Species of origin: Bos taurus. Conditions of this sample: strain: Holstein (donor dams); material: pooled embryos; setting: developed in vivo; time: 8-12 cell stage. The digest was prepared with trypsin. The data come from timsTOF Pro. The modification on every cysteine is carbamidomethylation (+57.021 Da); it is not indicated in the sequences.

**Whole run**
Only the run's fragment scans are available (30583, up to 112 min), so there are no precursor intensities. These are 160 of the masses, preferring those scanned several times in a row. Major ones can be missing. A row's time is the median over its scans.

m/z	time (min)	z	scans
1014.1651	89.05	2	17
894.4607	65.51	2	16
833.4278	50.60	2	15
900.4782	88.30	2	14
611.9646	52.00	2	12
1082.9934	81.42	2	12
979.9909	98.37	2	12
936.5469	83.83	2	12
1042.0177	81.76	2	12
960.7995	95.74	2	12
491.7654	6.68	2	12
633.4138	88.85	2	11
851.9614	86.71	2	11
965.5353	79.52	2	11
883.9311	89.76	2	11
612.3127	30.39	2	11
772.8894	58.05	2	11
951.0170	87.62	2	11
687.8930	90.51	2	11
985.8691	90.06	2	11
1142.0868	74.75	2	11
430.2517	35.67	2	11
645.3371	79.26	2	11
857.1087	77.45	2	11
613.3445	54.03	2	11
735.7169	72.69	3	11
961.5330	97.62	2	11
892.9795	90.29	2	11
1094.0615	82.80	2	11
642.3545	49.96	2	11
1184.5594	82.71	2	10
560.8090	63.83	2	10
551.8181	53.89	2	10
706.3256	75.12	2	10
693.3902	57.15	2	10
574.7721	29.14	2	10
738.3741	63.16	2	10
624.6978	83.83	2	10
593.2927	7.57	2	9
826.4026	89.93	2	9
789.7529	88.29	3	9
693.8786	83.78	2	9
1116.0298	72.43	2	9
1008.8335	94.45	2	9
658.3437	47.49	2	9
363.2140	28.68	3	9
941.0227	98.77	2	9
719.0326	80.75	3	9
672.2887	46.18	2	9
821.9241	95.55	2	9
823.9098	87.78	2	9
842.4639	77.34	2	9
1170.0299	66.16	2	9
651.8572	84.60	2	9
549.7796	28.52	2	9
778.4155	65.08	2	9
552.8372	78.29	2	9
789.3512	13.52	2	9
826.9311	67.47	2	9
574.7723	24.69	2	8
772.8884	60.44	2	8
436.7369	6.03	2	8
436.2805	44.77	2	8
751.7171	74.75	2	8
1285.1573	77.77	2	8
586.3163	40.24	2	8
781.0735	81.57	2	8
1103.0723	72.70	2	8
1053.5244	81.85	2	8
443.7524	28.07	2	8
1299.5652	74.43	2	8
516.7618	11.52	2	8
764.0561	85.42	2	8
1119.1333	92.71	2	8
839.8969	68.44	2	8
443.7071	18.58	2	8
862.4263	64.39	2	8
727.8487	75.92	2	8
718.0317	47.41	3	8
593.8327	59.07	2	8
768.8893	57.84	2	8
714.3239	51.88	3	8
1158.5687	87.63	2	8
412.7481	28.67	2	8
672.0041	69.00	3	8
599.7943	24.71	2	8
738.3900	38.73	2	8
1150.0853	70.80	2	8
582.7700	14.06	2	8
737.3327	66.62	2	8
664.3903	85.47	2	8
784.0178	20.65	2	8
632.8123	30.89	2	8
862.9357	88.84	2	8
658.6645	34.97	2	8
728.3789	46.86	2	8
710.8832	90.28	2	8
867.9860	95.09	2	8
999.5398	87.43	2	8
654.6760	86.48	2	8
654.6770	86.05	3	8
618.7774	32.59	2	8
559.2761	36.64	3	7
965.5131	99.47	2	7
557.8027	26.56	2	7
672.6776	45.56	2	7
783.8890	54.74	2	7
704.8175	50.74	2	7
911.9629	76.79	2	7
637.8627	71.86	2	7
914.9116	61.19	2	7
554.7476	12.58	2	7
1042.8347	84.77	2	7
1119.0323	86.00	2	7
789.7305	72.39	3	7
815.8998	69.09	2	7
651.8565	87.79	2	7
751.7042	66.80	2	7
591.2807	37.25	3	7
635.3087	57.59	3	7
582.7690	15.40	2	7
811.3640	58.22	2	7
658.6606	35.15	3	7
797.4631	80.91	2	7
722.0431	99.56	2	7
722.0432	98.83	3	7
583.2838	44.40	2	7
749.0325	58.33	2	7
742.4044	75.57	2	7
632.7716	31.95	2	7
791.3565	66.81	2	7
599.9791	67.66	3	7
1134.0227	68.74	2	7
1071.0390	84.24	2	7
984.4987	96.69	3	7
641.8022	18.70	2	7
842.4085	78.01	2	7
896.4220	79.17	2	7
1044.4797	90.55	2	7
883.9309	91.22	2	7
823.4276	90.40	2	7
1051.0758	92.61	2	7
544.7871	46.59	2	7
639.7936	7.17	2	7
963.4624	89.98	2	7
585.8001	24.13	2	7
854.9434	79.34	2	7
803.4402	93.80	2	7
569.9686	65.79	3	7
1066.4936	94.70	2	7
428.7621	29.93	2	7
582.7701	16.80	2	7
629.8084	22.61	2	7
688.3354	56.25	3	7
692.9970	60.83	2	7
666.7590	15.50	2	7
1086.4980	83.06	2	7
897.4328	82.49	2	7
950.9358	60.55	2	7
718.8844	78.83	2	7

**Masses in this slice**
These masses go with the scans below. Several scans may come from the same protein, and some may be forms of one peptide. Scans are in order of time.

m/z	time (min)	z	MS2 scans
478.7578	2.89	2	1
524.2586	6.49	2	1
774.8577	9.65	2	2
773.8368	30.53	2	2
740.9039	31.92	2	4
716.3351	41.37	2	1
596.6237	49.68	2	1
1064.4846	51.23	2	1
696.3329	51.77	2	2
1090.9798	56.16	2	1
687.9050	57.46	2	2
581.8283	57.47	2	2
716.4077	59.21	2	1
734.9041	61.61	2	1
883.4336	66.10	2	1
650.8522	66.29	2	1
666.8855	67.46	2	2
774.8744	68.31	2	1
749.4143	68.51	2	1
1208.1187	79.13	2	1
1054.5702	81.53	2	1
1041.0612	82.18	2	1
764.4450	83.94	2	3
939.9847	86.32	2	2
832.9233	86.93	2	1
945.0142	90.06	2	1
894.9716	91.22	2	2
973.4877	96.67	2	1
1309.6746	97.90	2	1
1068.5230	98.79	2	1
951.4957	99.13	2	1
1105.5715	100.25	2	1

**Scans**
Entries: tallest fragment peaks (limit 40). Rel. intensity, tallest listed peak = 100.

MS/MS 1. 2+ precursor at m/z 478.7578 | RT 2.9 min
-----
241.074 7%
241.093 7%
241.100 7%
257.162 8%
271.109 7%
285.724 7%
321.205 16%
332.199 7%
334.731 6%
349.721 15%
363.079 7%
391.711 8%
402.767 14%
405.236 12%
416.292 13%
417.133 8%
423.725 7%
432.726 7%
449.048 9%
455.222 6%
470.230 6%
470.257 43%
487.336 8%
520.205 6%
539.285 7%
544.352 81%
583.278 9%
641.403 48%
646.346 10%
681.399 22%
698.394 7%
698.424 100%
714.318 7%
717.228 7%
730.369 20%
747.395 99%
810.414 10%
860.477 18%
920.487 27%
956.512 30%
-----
Leading candidate: EEGPGALRK
How sure: 99%
Source protein: DNA ligase (LIG1, A0A3S5ZPU0)
Fragment annotation:
416.292,y3
487.336,y4
544.352,y5
641.403,y6
321.205,y6++
698.424,y7
349.721,y7++
810.414,b8
681.399,y7-NH3
405.236,y8-H2O++
470.257,prec-NH3++
956.512,prec

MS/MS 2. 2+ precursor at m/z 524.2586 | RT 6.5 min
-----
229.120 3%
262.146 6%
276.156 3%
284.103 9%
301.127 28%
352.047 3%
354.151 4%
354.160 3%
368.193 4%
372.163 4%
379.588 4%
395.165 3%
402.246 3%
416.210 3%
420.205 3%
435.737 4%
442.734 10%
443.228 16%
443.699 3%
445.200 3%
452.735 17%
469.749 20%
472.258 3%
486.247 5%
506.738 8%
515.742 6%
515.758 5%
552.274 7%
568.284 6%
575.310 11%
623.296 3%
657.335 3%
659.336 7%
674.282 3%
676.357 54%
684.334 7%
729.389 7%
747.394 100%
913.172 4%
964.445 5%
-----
Leading candidate: YHATIAESR
How sure: 99%
Source protein: CCDC127 protein (CCDC127, A4FUC7)
Fragment annotation:
262.146,y2
575.310,y5
676.357,y6
747.394,y7
442.734,y8++
301.127,b2
372.163,b3
657.335,b6
445.200,y4-NH3
659.336,y6-NH3
729.389,y7-H2O
354.151,b3-H2O
568.284,b5-H2O
515.742,prec-NH3++

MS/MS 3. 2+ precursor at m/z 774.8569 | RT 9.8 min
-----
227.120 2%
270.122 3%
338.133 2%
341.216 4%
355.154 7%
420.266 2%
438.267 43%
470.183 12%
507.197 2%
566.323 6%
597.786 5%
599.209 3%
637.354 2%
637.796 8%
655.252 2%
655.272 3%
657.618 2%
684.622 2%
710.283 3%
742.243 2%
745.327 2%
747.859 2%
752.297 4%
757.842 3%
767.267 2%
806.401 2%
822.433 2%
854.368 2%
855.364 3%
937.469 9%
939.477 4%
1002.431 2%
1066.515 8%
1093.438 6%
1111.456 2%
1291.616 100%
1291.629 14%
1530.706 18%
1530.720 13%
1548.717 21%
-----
Leading candidate: QEPQEDGQAQPPPK
How sure: 90%
Source protein: DNA ligase (LIG1, A0A3S5ZPU0)
Fragment annotation:
341.216,y3
438.267,y4
566.323,y5
637.354,y6
822.433,y8
937.469,y9
1066.515,y10
597.786,y11++
1291.629,y12
355.154,b3
1111.456,b10
637.796,y12-NH3++
338.133,b3-NH3
767.267,b7-NH3
1093.438,b10-H2O
1548.717,prec
470.183,internal-PQED

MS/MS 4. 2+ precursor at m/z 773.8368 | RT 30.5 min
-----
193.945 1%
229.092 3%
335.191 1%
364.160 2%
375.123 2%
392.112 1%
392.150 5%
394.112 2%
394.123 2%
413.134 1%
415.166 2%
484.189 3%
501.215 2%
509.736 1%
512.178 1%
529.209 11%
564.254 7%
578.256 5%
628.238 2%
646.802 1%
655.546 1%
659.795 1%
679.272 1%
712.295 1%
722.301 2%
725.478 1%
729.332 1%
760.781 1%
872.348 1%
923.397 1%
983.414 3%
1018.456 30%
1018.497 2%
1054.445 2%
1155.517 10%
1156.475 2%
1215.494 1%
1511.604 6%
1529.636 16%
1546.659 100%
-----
Leading candidate: NNYHPIEDACWK
How sure: 90%
Source protein: DNA ligase (LIG1, A0A3S5ZPU0)
Fragment annotation:
564.254,y4
679.272,y5
1018.456,y8
509.736,y8++
1155.517,y9
578.256,y9++
659.795,y10++
229.092,b2
392.150,b3
529.209,b4
983.414,b8
1054.445,b9
501.215,y8-NH3++
375.123,b3-NH3
512.178,b4-NH3
364.160,a3
1546.659,prec
415.166,internal-NYH

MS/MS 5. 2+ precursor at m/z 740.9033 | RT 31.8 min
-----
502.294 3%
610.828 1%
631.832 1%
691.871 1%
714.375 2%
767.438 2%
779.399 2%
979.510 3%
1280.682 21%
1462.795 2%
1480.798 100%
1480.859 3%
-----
Leading candidate: VTPVDRVPDQLNK
How sure: 90%
Source protein: Zona pellucida sperm-binding protein 3 (ZP3, P48830)
Fragment annotation:
502.294,y4
714.375,y6
1280.682,y11
767.438,b7
979.510,b9
610.828,b11++
631.832,y11-H2O++
1480.798,prec

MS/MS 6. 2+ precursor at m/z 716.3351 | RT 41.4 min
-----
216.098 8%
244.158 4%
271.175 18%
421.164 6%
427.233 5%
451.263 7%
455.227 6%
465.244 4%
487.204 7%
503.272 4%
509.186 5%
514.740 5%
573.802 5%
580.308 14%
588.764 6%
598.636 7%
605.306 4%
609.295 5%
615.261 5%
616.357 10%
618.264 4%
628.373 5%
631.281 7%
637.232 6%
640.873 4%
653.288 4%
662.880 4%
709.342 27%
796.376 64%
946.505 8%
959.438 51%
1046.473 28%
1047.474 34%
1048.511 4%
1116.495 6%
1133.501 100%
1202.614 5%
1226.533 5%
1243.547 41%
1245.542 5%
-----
Leading candidate: GLQSSYSEEYLR
How sure: 99%
Source protein: Receptor for retinol uptake STRA6 (STRA6, Q0V8E7)
Fragment annotation:
451.263,y3
580.308,y4
709.342,y5
796.376,y6
959.438,y7
1046.473,y8
1133.501,y9
631.281,y10++
514.740,y8-H2O++
1243.547,y10-H2O
455.227,b5-H2O
271.175,a3
216.098,internal-QS
509.186,internal-YSEE
1047.474,y8 M+1

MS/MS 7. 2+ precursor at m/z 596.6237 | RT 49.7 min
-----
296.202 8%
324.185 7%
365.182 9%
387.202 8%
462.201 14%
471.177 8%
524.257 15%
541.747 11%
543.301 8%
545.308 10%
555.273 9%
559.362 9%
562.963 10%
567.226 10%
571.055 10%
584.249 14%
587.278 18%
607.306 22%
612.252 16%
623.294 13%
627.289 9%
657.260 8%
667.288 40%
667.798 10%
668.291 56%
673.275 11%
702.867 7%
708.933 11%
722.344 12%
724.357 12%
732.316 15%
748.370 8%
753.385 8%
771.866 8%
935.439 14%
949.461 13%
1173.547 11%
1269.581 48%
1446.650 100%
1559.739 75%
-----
Leading candidate: unknown

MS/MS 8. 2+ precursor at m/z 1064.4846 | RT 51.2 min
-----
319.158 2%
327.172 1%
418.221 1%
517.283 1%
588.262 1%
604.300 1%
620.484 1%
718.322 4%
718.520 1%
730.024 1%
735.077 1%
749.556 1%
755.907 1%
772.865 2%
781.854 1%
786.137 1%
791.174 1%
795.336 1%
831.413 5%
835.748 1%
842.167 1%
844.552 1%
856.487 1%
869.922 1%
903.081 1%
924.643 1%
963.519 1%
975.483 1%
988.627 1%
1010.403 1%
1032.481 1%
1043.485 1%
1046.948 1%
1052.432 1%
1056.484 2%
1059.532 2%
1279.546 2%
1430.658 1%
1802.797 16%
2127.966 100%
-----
Leading candidate: EPVPM(+15.99)QDQEQVLNDAVDGK
How sure: 90%
Source protein: Ras GTPase-activating protein 1 (RASA1, P09851)
Fragment annotation:
319.158,y3
418.221,y4
718.322,y7
831.413,y8
1430.658,y13
1802.797,y16
795.336,b7-H2O
1052.432,b9-H2O
1279.546,b11-H2O
1032.481,prec-CH4SO++
2127.966,prec

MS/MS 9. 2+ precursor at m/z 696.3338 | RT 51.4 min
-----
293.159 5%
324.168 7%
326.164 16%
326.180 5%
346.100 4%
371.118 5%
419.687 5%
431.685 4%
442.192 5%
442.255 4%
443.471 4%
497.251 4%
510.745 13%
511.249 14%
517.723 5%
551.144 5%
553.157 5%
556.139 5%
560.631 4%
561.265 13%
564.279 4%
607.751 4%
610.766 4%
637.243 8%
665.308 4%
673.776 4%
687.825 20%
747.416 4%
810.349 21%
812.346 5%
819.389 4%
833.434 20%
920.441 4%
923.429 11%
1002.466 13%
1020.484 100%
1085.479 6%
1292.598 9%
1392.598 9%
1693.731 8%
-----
Leading candidate: VGNTPLDMNQFR
How sure: 99%
Source protein: Peroxisomal carnitine O-octanoyltransferase (CROT, O19094)
Fragment annotation:
564.279,y4
810.349,y6
923.429,y7
1020.484,y8
510.745,y8++
561.265,y9++
1292.598,y11
1002.466,y8-H2O
687.825,prec-NH3++
511.249,y8++ M+1

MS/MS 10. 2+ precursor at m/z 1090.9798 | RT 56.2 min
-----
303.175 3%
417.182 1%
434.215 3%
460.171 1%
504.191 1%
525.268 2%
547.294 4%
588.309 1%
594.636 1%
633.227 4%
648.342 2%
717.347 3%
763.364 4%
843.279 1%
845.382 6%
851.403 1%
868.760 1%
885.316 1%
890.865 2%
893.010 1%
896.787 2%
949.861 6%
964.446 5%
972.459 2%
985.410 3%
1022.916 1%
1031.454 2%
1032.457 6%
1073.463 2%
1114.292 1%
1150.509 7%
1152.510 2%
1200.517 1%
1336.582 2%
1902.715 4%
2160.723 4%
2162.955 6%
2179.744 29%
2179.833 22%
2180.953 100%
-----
Leading candidate: LVTSGEEEWGENSDTIMQR
How sure: 99%
Source protein: DNA ligase (LIG1, A0A3S5ZPU0)
Fragment annotation:
303.175,y2
434.215,y3
547.294,y4
648.342,y5
763.364,y6
964.446,y8
1150.509,y10
1336.582,y11
890.865,y15++
845.382,b8
1031.454,b9
417.182,y3-NH3
2180.953,prec

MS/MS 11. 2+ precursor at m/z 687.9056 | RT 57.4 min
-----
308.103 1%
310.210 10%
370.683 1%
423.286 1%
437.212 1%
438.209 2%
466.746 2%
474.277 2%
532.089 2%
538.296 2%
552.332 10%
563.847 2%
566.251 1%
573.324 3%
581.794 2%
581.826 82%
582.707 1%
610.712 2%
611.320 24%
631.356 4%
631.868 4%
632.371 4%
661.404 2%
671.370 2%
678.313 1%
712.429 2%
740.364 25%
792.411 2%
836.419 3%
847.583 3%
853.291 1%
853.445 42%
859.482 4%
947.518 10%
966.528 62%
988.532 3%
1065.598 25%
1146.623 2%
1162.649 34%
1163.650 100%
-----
Leading candidate: IVPVLLEHGLER
How sure: 99%
Source protein: DNA ligase (LIG1, A0A3S5ZPU0)
Fragment annotation:
611.320,y5
740.364,y6
370.683,y6++
853.445,y7
966.528,y8
1065.598,y9
1162.649,y10
581.826,y10++
631.356,y11++
310.210,b3
836.419,y7-NH3
437.212,internal-LEHG
552.332,internal-PVLLE

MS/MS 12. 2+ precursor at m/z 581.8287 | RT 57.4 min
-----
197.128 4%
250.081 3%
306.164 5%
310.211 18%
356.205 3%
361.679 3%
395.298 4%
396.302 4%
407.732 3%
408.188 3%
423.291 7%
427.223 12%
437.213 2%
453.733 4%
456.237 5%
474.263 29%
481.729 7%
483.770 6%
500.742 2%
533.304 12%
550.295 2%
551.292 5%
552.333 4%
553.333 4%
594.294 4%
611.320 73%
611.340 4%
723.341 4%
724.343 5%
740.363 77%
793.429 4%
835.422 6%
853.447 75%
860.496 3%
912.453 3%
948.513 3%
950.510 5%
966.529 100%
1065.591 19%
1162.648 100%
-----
Relative to scan 11, this peptide measures about 212.15 Da lighter. Shared peaks include that scan's y5, y6, y7, y8 and y9.
Leading candidate: PVLLEHGLER
How sure: 99%
Source protein: DNA ligase (LIG1, A0A3S5ZPU0)
Fragment annotation:
474.263,y4
611.320,y5
306.164,y5++
740.363,y6
853.447,y7
427.223,y7++
966.529,y8
483.770,y8++
1065.591,y9
533.304,y9++
197.128,b2
310.211,b3
423.291,b4
552.333,b5
594.294,y5-NH3
723.341,y6-NH3
361.679,y6-H2O++
835.422,y7-H2O
948.513,y8-H2O
395.298,a4
1162.648,prec
437.213,internal-LEHG

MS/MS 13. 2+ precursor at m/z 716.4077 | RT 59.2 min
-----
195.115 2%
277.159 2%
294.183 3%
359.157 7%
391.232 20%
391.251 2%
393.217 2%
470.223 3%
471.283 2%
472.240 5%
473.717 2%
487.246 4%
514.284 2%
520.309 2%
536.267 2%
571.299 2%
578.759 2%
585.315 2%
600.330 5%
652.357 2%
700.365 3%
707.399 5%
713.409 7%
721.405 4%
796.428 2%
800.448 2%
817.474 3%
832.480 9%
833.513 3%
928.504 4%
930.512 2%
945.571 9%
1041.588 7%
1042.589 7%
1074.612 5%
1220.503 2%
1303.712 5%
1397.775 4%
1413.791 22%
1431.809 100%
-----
Leading candidate: KTQELLSQLPFK
How sure: 99%
Source protein: Glutaredoxin-1 (GLRX, P10575)
Fragment annotation:
294.183,y2
391.232,y3
832.480,y7
945.571,y8
1074.612,y9
1303.712,y11
652.357,y11++
487.246,b4
600.330,b5
713.409,b6
800.448,b7
928.504,b8
1041.588,b9
470.223,b4-NH3
707.399,prec-H2O++
1431.809,prec
359.157,internal-TQE
472.240,internal-TQEL
1042.589,b9 M+1

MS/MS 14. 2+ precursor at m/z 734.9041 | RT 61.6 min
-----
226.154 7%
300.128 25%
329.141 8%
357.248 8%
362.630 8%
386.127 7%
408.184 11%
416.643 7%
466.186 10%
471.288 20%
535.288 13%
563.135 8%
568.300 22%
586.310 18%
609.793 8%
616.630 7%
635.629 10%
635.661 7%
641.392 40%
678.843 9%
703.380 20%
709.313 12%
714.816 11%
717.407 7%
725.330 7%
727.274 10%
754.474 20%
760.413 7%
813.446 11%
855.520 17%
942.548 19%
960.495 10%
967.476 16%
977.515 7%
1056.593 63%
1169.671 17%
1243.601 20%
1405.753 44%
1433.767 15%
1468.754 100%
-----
Leading candidate: GNQLNSTLGINLPK
How sure: 99%
Source protein: Leucine-rich repeat-containing protein 23 (LRRC23, Q32KP2)
Fragment annotation:
357.248,y3
471.288,y4
641.392,y6
754.474,y7
855.520,y8
942.548,y9
1056.593,y10
1169.671,y11
300.128,b3
226.154,y2-H2O

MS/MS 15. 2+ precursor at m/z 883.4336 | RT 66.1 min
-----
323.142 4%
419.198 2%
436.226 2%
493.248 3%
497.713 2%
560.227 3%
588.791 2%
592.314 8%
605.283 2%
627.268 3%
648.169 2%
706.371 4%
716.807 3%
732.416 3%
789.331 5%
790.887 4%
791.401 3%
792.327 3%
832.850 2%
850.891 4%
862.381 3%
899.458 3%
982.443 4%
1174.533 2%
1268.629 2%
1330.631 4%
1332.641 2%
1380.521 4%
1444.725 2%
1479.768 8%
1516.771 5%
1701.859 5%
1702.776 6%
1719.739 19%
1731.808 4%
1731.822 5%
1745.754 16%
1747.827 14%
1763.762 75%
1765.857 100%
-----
Leading candidate: ANHLGVM(+15.99)AGDIYSVFR
How sure: 90%
Source protein: Perilipin-2 (PLIN2, Q9TUM6)
Fragment annotation:
899.458,y7
1174.533,y10
1330.631,y12
790.887,y14++
323.142,b3
436.226,b4
493.248,b5
592.314,b6
982.443,b10
1516.771,y14-CH4SO
419.198,b4-NH3
1765.857,prec

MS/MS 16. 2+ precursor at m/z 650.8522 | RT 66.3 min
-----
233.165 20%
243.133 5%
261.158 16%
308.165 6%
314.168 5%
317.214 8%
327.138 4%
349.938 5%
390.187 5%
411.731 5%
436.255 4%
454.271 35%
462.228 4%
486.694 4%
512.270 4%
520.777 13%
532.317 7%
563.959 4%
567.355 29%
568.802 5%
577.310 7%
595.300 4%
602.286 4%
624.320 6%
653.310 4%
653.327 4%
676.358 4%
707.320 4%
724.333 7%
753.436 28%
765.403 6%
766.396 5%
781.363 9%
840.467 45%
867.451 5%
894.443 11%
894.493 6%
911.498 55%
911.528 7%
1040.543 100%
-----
Leading candidate: FLEASWLHGLK
How sure: 99%
Source protein: Leucine rich alpha-2-glycoprotein 1 (LRG1, A0AAA9TBW3)
Fragment annotation:
317.214,y3
454.271,y4
567.355,y5
753.436,y6
840.467,y7
911.498,y8
1040.543,y9
520.777,y9++
577.310,y10++
261.158,b2
411.731,y7-H2O++
512.270,y9-NH3++
568.802,b10-H2O++
233.165,a2
243.133,internal-LE
314.168,internal-LEA

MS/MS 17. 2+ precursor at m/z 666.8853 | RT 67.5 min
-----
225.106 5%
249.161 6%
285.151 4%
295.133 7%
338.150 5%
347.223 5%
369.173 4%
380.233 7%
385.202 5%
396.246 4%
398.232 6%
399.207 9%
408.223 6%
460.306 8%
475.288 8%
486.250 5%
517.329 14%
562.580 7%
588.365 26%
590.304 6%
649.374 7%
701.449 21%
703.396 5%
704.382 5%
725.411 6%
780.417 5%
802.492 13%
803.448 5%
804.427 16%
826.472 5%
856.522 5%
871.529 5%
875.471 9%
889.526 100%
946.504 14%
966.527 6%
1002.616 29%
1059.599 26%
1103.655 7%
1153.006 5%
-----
Leading candidate: AGTTISTLAGLSLK
How sure: 99%
Source protein: Dynactin subunit 4 (DCTN4, E1BBI8)
Fragment annotation:
347.223,y3
460.306,y4
517.329,y5
588.365,y6
701.449,y7
802.492,y8
889.526,y9
1002.616,y10
1103.655,y11

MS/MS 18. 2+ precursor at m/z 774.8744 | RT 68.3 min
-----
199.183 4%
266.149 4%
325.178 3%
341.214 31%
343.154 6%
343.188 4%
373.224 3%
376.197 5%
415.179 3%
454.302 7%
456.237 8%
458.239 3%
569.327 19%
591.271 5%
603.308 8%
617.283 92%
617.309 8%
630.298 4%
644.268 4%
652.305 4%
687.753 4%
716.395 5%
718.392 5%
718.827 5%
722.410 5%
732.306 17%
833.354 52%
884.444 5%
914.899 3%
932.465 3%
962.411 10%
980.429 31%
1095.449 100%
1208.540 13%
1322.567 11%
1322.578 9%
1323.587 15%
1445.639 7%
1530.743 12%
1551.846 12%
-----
Leading candidate: LINIDFTDPEESR
How sure: 99%
Source protein: Prolyl endopeptidase (PREP, A0A3Q1MW92)
Fragment annotation:
617.283,y5
732.306,y6
833.354,y7
980.429,y8
1095.449,y9
1208.540,y10
1322.578,y11
341.214,b3
454.302,b4
569.327,b5
716.395,b6
932.465,b8
962.411,y8-H2O
199.183,a2
1323.587,y11 M+1

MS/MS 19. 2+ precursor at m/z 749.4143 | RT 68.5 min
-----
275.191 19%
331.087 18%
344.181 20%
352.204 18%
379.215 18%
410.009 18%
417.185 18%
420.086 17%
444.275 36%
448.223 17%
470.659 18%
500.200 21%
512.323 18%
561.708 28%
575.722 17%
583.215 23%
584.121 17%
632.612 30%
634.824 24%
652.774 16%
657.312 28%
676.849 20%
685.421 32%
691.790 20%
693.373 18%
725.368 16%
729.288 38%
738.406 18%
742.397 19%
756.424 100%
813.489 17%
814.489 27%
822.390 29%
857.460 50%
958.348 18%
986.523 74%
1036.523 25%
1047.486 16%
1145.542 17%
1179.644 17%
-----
Leading candidate: LVWIETPTNPSLK
How sure: 90%
Source protein: Cystathionine gamma-lyase (CTH, Q58DW2)
Fragment annotation:
444.275,y4
756.424,y7
857.460,y8
986.523,y9
512.323,b4
738.406,y7-H2O
634.824,y11-NH3++
344.181,internal-IET

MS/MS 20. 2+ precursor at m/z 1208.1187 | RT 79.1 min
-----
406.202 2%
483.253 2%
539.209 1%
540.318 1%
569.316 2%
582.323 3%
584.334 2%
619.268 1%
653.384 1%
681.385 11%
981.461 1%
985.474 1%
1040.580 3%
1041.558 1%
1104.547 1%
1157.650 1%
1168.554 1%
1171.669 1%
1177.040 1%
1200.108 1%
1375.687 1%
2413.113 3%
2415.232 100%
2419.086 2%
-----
Leading candidate: LPQGSVVPYVPNAVEQAGEAVYK
How sure: 60%
Source protein: FAD synthase (FLAD1, F6R6Q1), if the peptide is right
Fragment annotation:
1375.687,y13
483.253,b5
582.323,b6
681.385,b7
1040.580,b10

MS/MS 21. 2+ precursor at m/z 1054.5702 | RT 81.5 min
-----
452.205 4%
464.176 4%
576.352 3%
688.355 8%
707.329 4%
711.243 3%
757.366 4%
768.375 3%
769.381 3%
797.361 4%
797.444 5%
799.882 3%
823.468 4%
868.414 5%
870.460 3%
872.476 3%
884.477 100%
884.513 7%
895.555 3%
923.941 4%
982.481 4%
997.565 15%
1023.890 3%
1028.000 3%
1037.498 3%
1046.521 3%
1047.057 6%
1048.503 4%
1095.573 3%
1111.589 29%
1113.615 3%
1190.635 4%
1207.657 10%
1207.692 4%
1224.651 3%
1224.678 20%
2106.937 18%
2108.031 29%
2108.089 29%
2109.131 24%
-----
Leading candidate: AILLQEESNLIPVDQLGQK
How sure: 90%
Source protein: Ubiquitin carboxyl-terminal hydrolase 40 (USP40, A0A3Q1LLS6)
Fragment annotation:
688.355,y6
997.565,y9
797.444,b7
884.477,b8
1111.589,b10
1224.678,b11
1207.657,b11-NH3

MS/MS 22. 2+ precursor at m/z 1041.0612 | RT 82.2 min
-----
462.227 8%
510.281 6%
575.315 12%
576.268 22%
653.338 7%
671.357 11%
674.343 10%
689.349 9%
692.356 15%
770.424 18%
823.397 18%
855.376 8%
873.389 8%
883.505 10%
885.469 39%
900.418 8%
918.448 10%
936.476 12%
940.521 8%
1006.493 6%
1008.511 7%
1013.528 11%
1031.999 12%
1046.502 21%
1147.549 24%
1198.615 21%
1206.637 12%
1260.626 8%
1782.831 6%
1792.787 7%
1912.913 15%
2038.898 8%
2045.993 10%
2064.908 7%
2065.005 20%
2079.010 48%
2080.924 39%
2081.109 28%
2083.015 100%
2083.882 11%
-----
Leading candidate: EELVSLVLGQQPVISQEGR
How sure: 90%
Source protein: RING-type E3 ubiquitin transferase (RFFL, A0AAA9SIZ7)
Fragment annotation:
576.268,y5
689.349,y6
885.469,y8
1013.528,y9
1198.615,y11
671.357,b6
770.424,b7
883.505,b8
940.521,b9
653.338,b6-H2O
2081.109,prec
Apparently also in the isolation window: AVIGSTYMLTQDEVLWEK, 2+, precursor 1042.01. Ions: y3 462.227, y4 575.315, b7 692.356, b8 823.397, y7 918.448, b9 936.476, y8 1046.502, y9 1147.549, y10 1260.626, y16 1912.913

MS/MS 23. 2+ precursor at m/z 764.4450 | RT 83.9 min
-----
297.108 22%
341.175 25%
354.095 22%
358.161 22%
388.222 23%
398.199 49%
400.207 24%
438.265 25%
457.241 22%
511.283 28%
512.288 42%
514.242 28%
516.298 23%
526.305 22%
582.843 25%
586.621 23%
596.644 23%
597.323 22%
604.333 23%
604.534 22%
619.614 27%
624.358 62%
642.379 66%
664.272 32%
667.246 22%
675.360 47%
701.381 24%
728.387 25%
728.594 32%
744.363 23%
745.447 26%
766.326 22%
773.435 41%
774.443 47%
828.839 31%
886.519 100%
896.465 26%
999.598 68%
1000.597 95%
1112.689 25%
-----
Leading candidate: SVTAGIIIVGDEILK
How sure: 90%
Source protein: FAD synthase (FLAD1, F6R6Q1)
Fragment annotation:
773.435,y7
886.519,y8
999.598,y9
1112.689,y10
642.379,b7
398.199,b5-H2O
511.283,b6-H2O
358.161,internal-DEI

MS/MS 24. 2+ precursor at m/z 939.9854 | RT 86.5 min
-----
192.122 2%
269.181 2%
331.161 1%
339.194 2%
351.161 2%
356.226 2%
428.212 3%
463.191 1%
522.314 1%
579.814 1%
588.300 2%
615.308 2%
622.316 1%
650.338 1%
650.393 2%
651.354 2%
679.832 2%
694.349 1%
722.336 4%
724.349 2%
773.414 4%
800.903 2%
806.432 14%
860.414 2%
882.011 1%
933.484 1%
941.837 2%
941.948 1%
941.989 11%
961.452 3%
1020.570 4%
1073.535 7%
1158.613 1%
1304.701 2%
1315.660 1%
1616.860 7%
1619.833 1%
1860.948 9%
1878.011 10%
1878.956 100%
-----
Leading candidate: FDAQLFHTIGVEFLNK
How sure: 99%
Source protein: small monomeric GTPase (RAB9A, Q08DW1)
Fragment annotation:
650.338,y5
806.432,y7
1020.570,y9
1304.701,y11
773.414,y13++
1616.860,y14
722.336,b6
1073.535,b9
615.308,b11++
679.832,b12++
356.226,y3-H2O
800.903,b14-H2O++
694.349,a6
1878.956,prec

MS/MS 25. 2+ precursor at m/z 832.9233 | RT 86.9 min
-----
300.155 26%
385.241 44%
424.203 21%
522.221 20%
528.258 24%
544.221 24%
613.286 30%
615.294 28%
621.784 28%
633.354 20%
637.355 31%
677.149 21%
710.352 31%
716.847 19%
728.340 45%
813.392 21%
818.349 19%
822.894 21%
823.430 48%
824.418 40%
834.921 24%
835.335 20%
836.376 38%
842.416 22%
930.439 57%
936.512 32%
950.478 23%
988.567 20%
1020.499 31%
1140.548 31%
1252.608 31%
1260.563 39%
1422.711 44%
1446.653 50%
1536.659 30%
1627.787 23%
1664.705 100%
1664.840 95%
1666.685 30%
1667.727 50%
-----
Leading candidate: IEGLDSNIWIEFTK
How sure: 99%
Source protein: Kynurenine--oxoglutarate transaminase 3 (KYAT3, Q0P5G4)
Fragment annotation:
637.355,y5
823.430,y6
936.512,y7
1252.608,y10
1422.711,y12
300.155,b3
528.258,b5
615.294,b6
842.416,b8
824.418,prec-NH3++
1664.840,prec

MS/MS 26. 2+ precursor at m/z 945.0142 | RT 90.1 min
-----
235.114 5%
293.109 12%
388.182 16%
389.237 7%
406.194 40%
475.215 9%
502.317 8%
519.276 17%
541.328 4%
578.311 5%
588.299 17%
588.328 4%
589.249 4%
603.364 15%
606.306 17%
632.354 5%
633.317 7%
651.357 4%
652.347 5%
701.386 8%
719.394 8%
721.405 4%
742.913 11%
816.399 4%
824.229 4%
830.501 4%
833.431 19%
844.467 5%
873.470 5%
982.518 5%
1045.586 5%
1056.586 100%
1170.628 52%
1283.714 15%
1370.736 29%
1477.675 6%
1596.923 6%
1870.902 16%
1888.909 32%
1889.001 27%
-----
Leading candidate: EYLISLNPENLTILEK
How sure: 99%
Source protein: Peroxisomal carnitine O-octanoyltransferase (CROT, O19094)
Fragment annotation:
389.237,y3
502.317,y4
603.364,y5
830.501,y7
1056.586,y9
1170.628,y10
1283.714,y11
1370.736,y12
1596.923,y14
293.109,b2
406.194,b3
519.276,b4
606.306,b5
719.394,b6
833.431,b7
388.182,b3-H2O
588.299,b5-H2O
701.386,b6-H2O
816.399,b7-NH3
578.311,a5
1889.001,prec

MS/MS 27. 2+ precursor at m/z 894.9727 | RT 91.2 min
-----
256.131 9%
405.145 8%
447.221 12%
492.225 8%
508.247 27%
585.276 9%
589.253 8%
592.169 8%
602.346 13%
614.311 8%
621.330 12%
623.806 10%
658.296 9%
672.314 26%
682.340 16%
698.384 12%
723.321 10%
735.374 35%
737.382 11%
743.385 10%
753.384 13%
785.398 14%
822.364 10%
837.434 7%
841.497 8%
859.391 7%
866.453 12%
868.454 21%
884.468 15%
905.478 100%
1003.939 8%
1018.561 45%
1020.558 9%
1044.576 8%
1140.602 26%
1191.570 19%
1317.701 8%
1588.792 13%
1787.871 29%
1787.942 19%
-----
Leading candidate: ASVDVADLIGLNLVM(+15.99)SR
How sure: 90%
Source protein: BOS complex subunit TMEM147 (TMEM147, Q3SZR6)
Fragment annotation:
508.247,y4
621.330,y5
735.374,y6
905.478,y8
1018.561,y9
1317.701,y12
658.296,b7
884.468,b9
866.453,b9-H2O
447.221,internal-LVM(+15.99)S

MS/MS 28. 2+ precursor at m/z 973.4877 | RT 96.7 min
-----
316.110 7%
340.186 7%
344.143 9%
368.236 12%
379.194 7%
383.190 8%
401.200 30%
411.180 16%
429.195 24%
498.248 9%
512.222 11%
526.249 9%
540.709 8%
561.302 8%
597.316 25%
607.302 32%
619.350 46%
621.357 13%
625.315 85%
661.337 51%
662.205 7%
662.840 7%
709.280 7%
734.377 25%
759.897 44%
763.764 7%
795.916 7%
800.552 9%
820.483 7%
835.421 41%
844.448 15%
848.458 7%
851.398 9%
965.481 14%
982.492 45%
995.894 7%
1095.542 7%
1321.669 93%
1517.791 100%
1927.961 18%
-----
Leading candidate: EEGLPVPELFTDPLFSR
How sure: 99%
Source protein: Peroxisomal carnitine O-octanoyltransferase (CROT, O19094)
Fragment annotation:
619.350,y5
734.377,y6
835.421,y7
982.492,y8
1321.669,y11
661.337,y11++
1517.791,y13
844.448,y15++
316.110,b3
429.195,b4
526.249,b5
625.315,b6
851.398,b8
411.180,b4-H2O
607.302,b6-H2O
401.200,a4
498.248,a5
597.316,a6
340.186,internal-PEL

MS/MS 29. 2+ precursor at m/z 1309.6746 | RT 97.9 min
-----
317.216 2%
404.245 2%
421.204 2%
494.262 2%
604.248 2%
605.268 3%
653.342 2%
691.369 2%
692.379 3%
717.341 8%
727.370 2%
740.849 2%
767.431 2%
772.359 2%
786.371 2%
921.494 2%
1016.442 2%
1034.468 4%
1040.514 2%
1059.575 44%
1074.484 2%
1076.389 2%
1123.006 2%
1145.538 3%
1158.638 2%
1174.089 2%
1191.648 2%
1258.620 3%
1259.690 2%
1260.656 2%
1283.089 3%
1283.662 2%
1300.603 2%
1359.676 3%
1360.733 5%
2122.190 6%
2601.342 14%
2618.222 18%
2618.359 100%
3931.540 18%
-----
Leading candidate: LDM(+15.99)LDLSNNLLTTVPTGLWTSLGK
How sure: 90%
Source protein: Leucine rich alpha-2-glycoprotein 1 (LRG1, A0AAA9TBW3)
Fragment annotation:
317.216,y3
404.245,y4
691.369,y6
1059.575,y10
1158.638,y11
1259.690,y12
1360.733,y13
717.341,b6
1145.538,b10
1258.620,b11
1359.676,b12
653.342,b6-CH4SO
786.371,b7-H2O
2618.359,prec

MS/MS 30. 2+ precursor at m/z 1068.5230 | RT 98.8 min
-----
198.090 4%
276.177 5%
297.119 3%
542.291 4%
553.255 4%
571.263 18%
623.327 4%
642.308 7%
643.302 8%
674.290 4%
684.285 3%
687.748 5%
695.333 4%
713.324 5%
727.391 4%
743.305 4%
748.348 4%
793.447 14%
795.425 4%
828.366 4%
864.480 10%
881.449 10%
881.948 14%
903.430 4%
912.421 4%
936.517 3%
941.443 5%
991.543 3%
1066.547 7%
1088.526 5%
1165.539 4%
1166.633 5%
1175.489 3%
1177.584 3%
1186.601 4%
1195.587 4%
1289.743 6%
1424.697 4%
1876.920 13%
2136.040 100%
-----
Leading candidate: ASTDPVAADLEMAAGLTDIFK
How sure: 90%
Source protein: CCDC127 protein (CCDC127, A4FUC7)
Fragment annotation:
623.327,y5
793.447,y7
864.480,y8
1066.547,y10
1195.587,y11
881.449,y17++
1876.920,y18
571.263,b6
642.308,b7
828.366,b9
941.443,b10
1177.584,y11-H2O
553.255,b6-H2O
695.333,b8-H2O
2136.040,prec
881.948,y17++ M+1

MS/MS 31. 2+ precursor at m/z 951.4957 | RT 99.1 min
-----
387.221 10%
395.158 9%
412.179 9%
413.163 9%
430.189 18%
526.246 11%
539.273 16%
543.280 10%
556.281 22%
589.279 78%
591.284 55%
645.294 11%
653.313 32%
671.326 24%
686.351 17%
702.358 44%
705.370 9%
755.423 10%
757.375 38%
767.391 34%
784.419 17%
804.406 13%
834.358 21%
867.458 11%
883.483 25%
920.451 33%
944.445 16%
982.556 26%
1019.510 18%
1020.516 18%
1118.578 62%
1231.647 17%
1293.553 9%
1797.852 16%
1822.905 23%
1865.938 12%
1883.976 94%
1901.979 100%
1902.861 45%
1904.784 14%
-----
Leading candidate: QVSDLQLVVYAFTSFGK
How sure: 99%
Source protein: Peroxisomal carnitine O-octanoyltransferase (CROT, O19094)
Fragment annotation:
539.273,y5
686.351,y6
757.375,y7
920.451,y8
1019.510,y9
1118.578,y10
1231.647,y11
430.189,b4
543.280,b5
671.326,b6
784.419,b7
883.483,b8
982.556,b9
412.179,b4-H2O
413.163,b4-NH3
526.246,b5-NH3
653.313,b6-H2O
767.391,b7-NH3
1901.979,prec
1020.516,y9 M+1

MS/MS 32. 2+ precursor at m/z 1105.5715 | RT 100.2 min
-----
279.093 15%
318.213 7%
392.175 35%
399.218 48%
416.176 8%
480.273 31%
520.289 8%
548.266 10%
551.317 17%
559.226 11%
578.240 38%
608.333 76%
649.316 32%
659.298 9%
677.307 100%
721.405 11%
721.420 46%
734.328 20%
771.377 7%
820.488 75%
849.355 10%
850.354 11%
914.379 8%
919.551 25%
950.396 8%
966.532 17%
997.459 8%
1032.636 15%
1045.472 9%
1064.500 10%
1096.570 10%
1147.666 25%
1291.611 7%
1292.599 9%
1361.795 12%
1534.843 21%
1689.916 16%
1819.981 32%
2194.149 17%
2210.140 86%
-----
Leading candidate: DYLEGVGDTLDLVVIGAYLGK
How sure: 99%
Source protein: DNA ligase (LIG1, A0A3S5ZPU0)
Fragment annotation:
480.273,y4
551.317,y5
608.333,y6
721.420,y7
820.488,y8
919.551,y9
1032.636,y10
1147.666,y11
1361.795,y13
1689.916,y17
966.532,y19++
279.093,b2
392.175,b3
578.240,b5
677.307,b6
734.328,b7
849.355,b8
950.396,b9
1291.611,b12
659.298,b6-H2O
1045.472,b10-H2O
649.316,a6
1096.570,prec-H2O++
2210.140,prec
399.218,internal-LEGV
850.354,b8 M+1

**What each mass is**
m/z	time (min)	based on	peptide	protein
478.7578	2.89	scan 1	EEGPGALRK	LIG1
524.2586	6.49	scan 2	YHATIAESR	CCDC127
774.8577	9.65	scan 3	QEPQEDGQAQPPPK	LIG1
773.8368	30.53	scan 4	NNYHPIEDACWK	LIG1
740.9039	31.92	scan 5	VTPVDRVPDQLNK	ZP3
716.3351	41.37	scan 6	GLQSSYSEEYLR	STRA6
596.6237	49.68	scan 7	not assigned	-
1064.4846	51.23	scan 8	EPVPM(+15.99)QDQEQVLNDAVDGK	RASA1
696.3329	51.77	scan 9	VGNTPLDMNQFR	CROT
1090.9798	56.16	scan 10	LVTSGEEEWGENSDTIMQR	LIG1
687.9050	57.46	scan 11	IVPVLLEHGLER	LIG1
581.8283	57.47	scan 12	PVLLEHGLER	LIG1
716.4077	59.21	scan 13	KTQELLSQLPFK	GLRX
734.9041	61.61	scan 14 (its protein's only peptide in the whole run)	GNQLNSTLGINLPK	LRRC23 (rests on one peptide)
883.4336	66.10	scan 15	ANHLGVM(+15.99)AGDIYSVFR	PLIN2
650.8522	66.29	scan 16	FLEASWLHGLK	LRG1
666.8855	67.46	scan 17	AGTTISTLAGLSLK	DCTN4
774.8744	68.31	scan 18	LINIDFTDPEESR	PREP
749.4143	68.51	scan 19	LVWIETPTNPSLK	CTH
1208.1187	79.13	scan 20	LPQGSVVPYVPNAVEQAGEAVYK (uncertain)	FLAD1, if the peptide is right
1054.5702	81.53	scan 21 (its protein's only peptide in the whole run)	AILLQEESNLIPVDQLGQK	USP40 (rests on one peptide)
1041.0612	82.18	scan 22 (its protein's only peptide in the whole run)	EELVSLVLGQQPVISQEGR	RFFL (rests on one peptide)
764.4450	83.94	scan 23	SVTAGIIIVGDEILK	FLAD1
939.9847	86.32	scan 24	FDAQLFHTIGVEFLNK	RAB9A
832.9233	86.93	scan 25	IEGLDSNIWIEFTK	KYAT3
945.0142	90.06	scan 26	EYLISLNPENLTILEK	CROT
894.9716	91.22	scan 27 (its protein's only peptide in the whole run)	ASVDVADLIGLNLVM(+15.99)SR	TMEM147 (rests on one peptide)
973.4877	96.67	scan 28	EEGLPVPELFTDPLFSR	CROT
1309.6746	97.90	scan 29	LDM(+15.99)LDLSNNLLTTVPTGLWTSLGK	LRG1
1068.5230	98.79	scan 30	ASTDPVAADLEMAAGLTDIFK	CCDC127
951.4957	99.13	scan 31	QVSDLQLVVYAFTSFGK	CROT
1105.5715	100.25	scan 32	DYLEGVGDTLDLVVIGAYLGK	LIG1

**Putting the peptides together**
- Scans 1, 3, 4, 10, 11, 12 and 32: 7 peptides of DNA ligase (LIG1, A0A3S5ZPU0). These scans cover residues 137-155, 360-373, 395-403, 420-431, 665-676 and 897-917 of its 1068 residues.
- Scans 2 and 30: 2 peptides of CCDC127 protein (CCDC127, A4FUC7). These scans cover residues 74-82 and 192-212 of its 258 residues.
- Scans 9, 26, 28 and 31: 4 peptides of Peroxisomal carnitine O-octanoyltransferase (CROT, O19094). These scans cover residues 149-160, 253-268, 390-406 and 516-532 of its 612 residues.
- Scans 16 and 29: 2 peptides of Leucine rich alpha-2-glycoprotein 1 (LRG1, A0AAA9TBW3). These scans cover residues 166-176 and 274-297 of its 359 residues.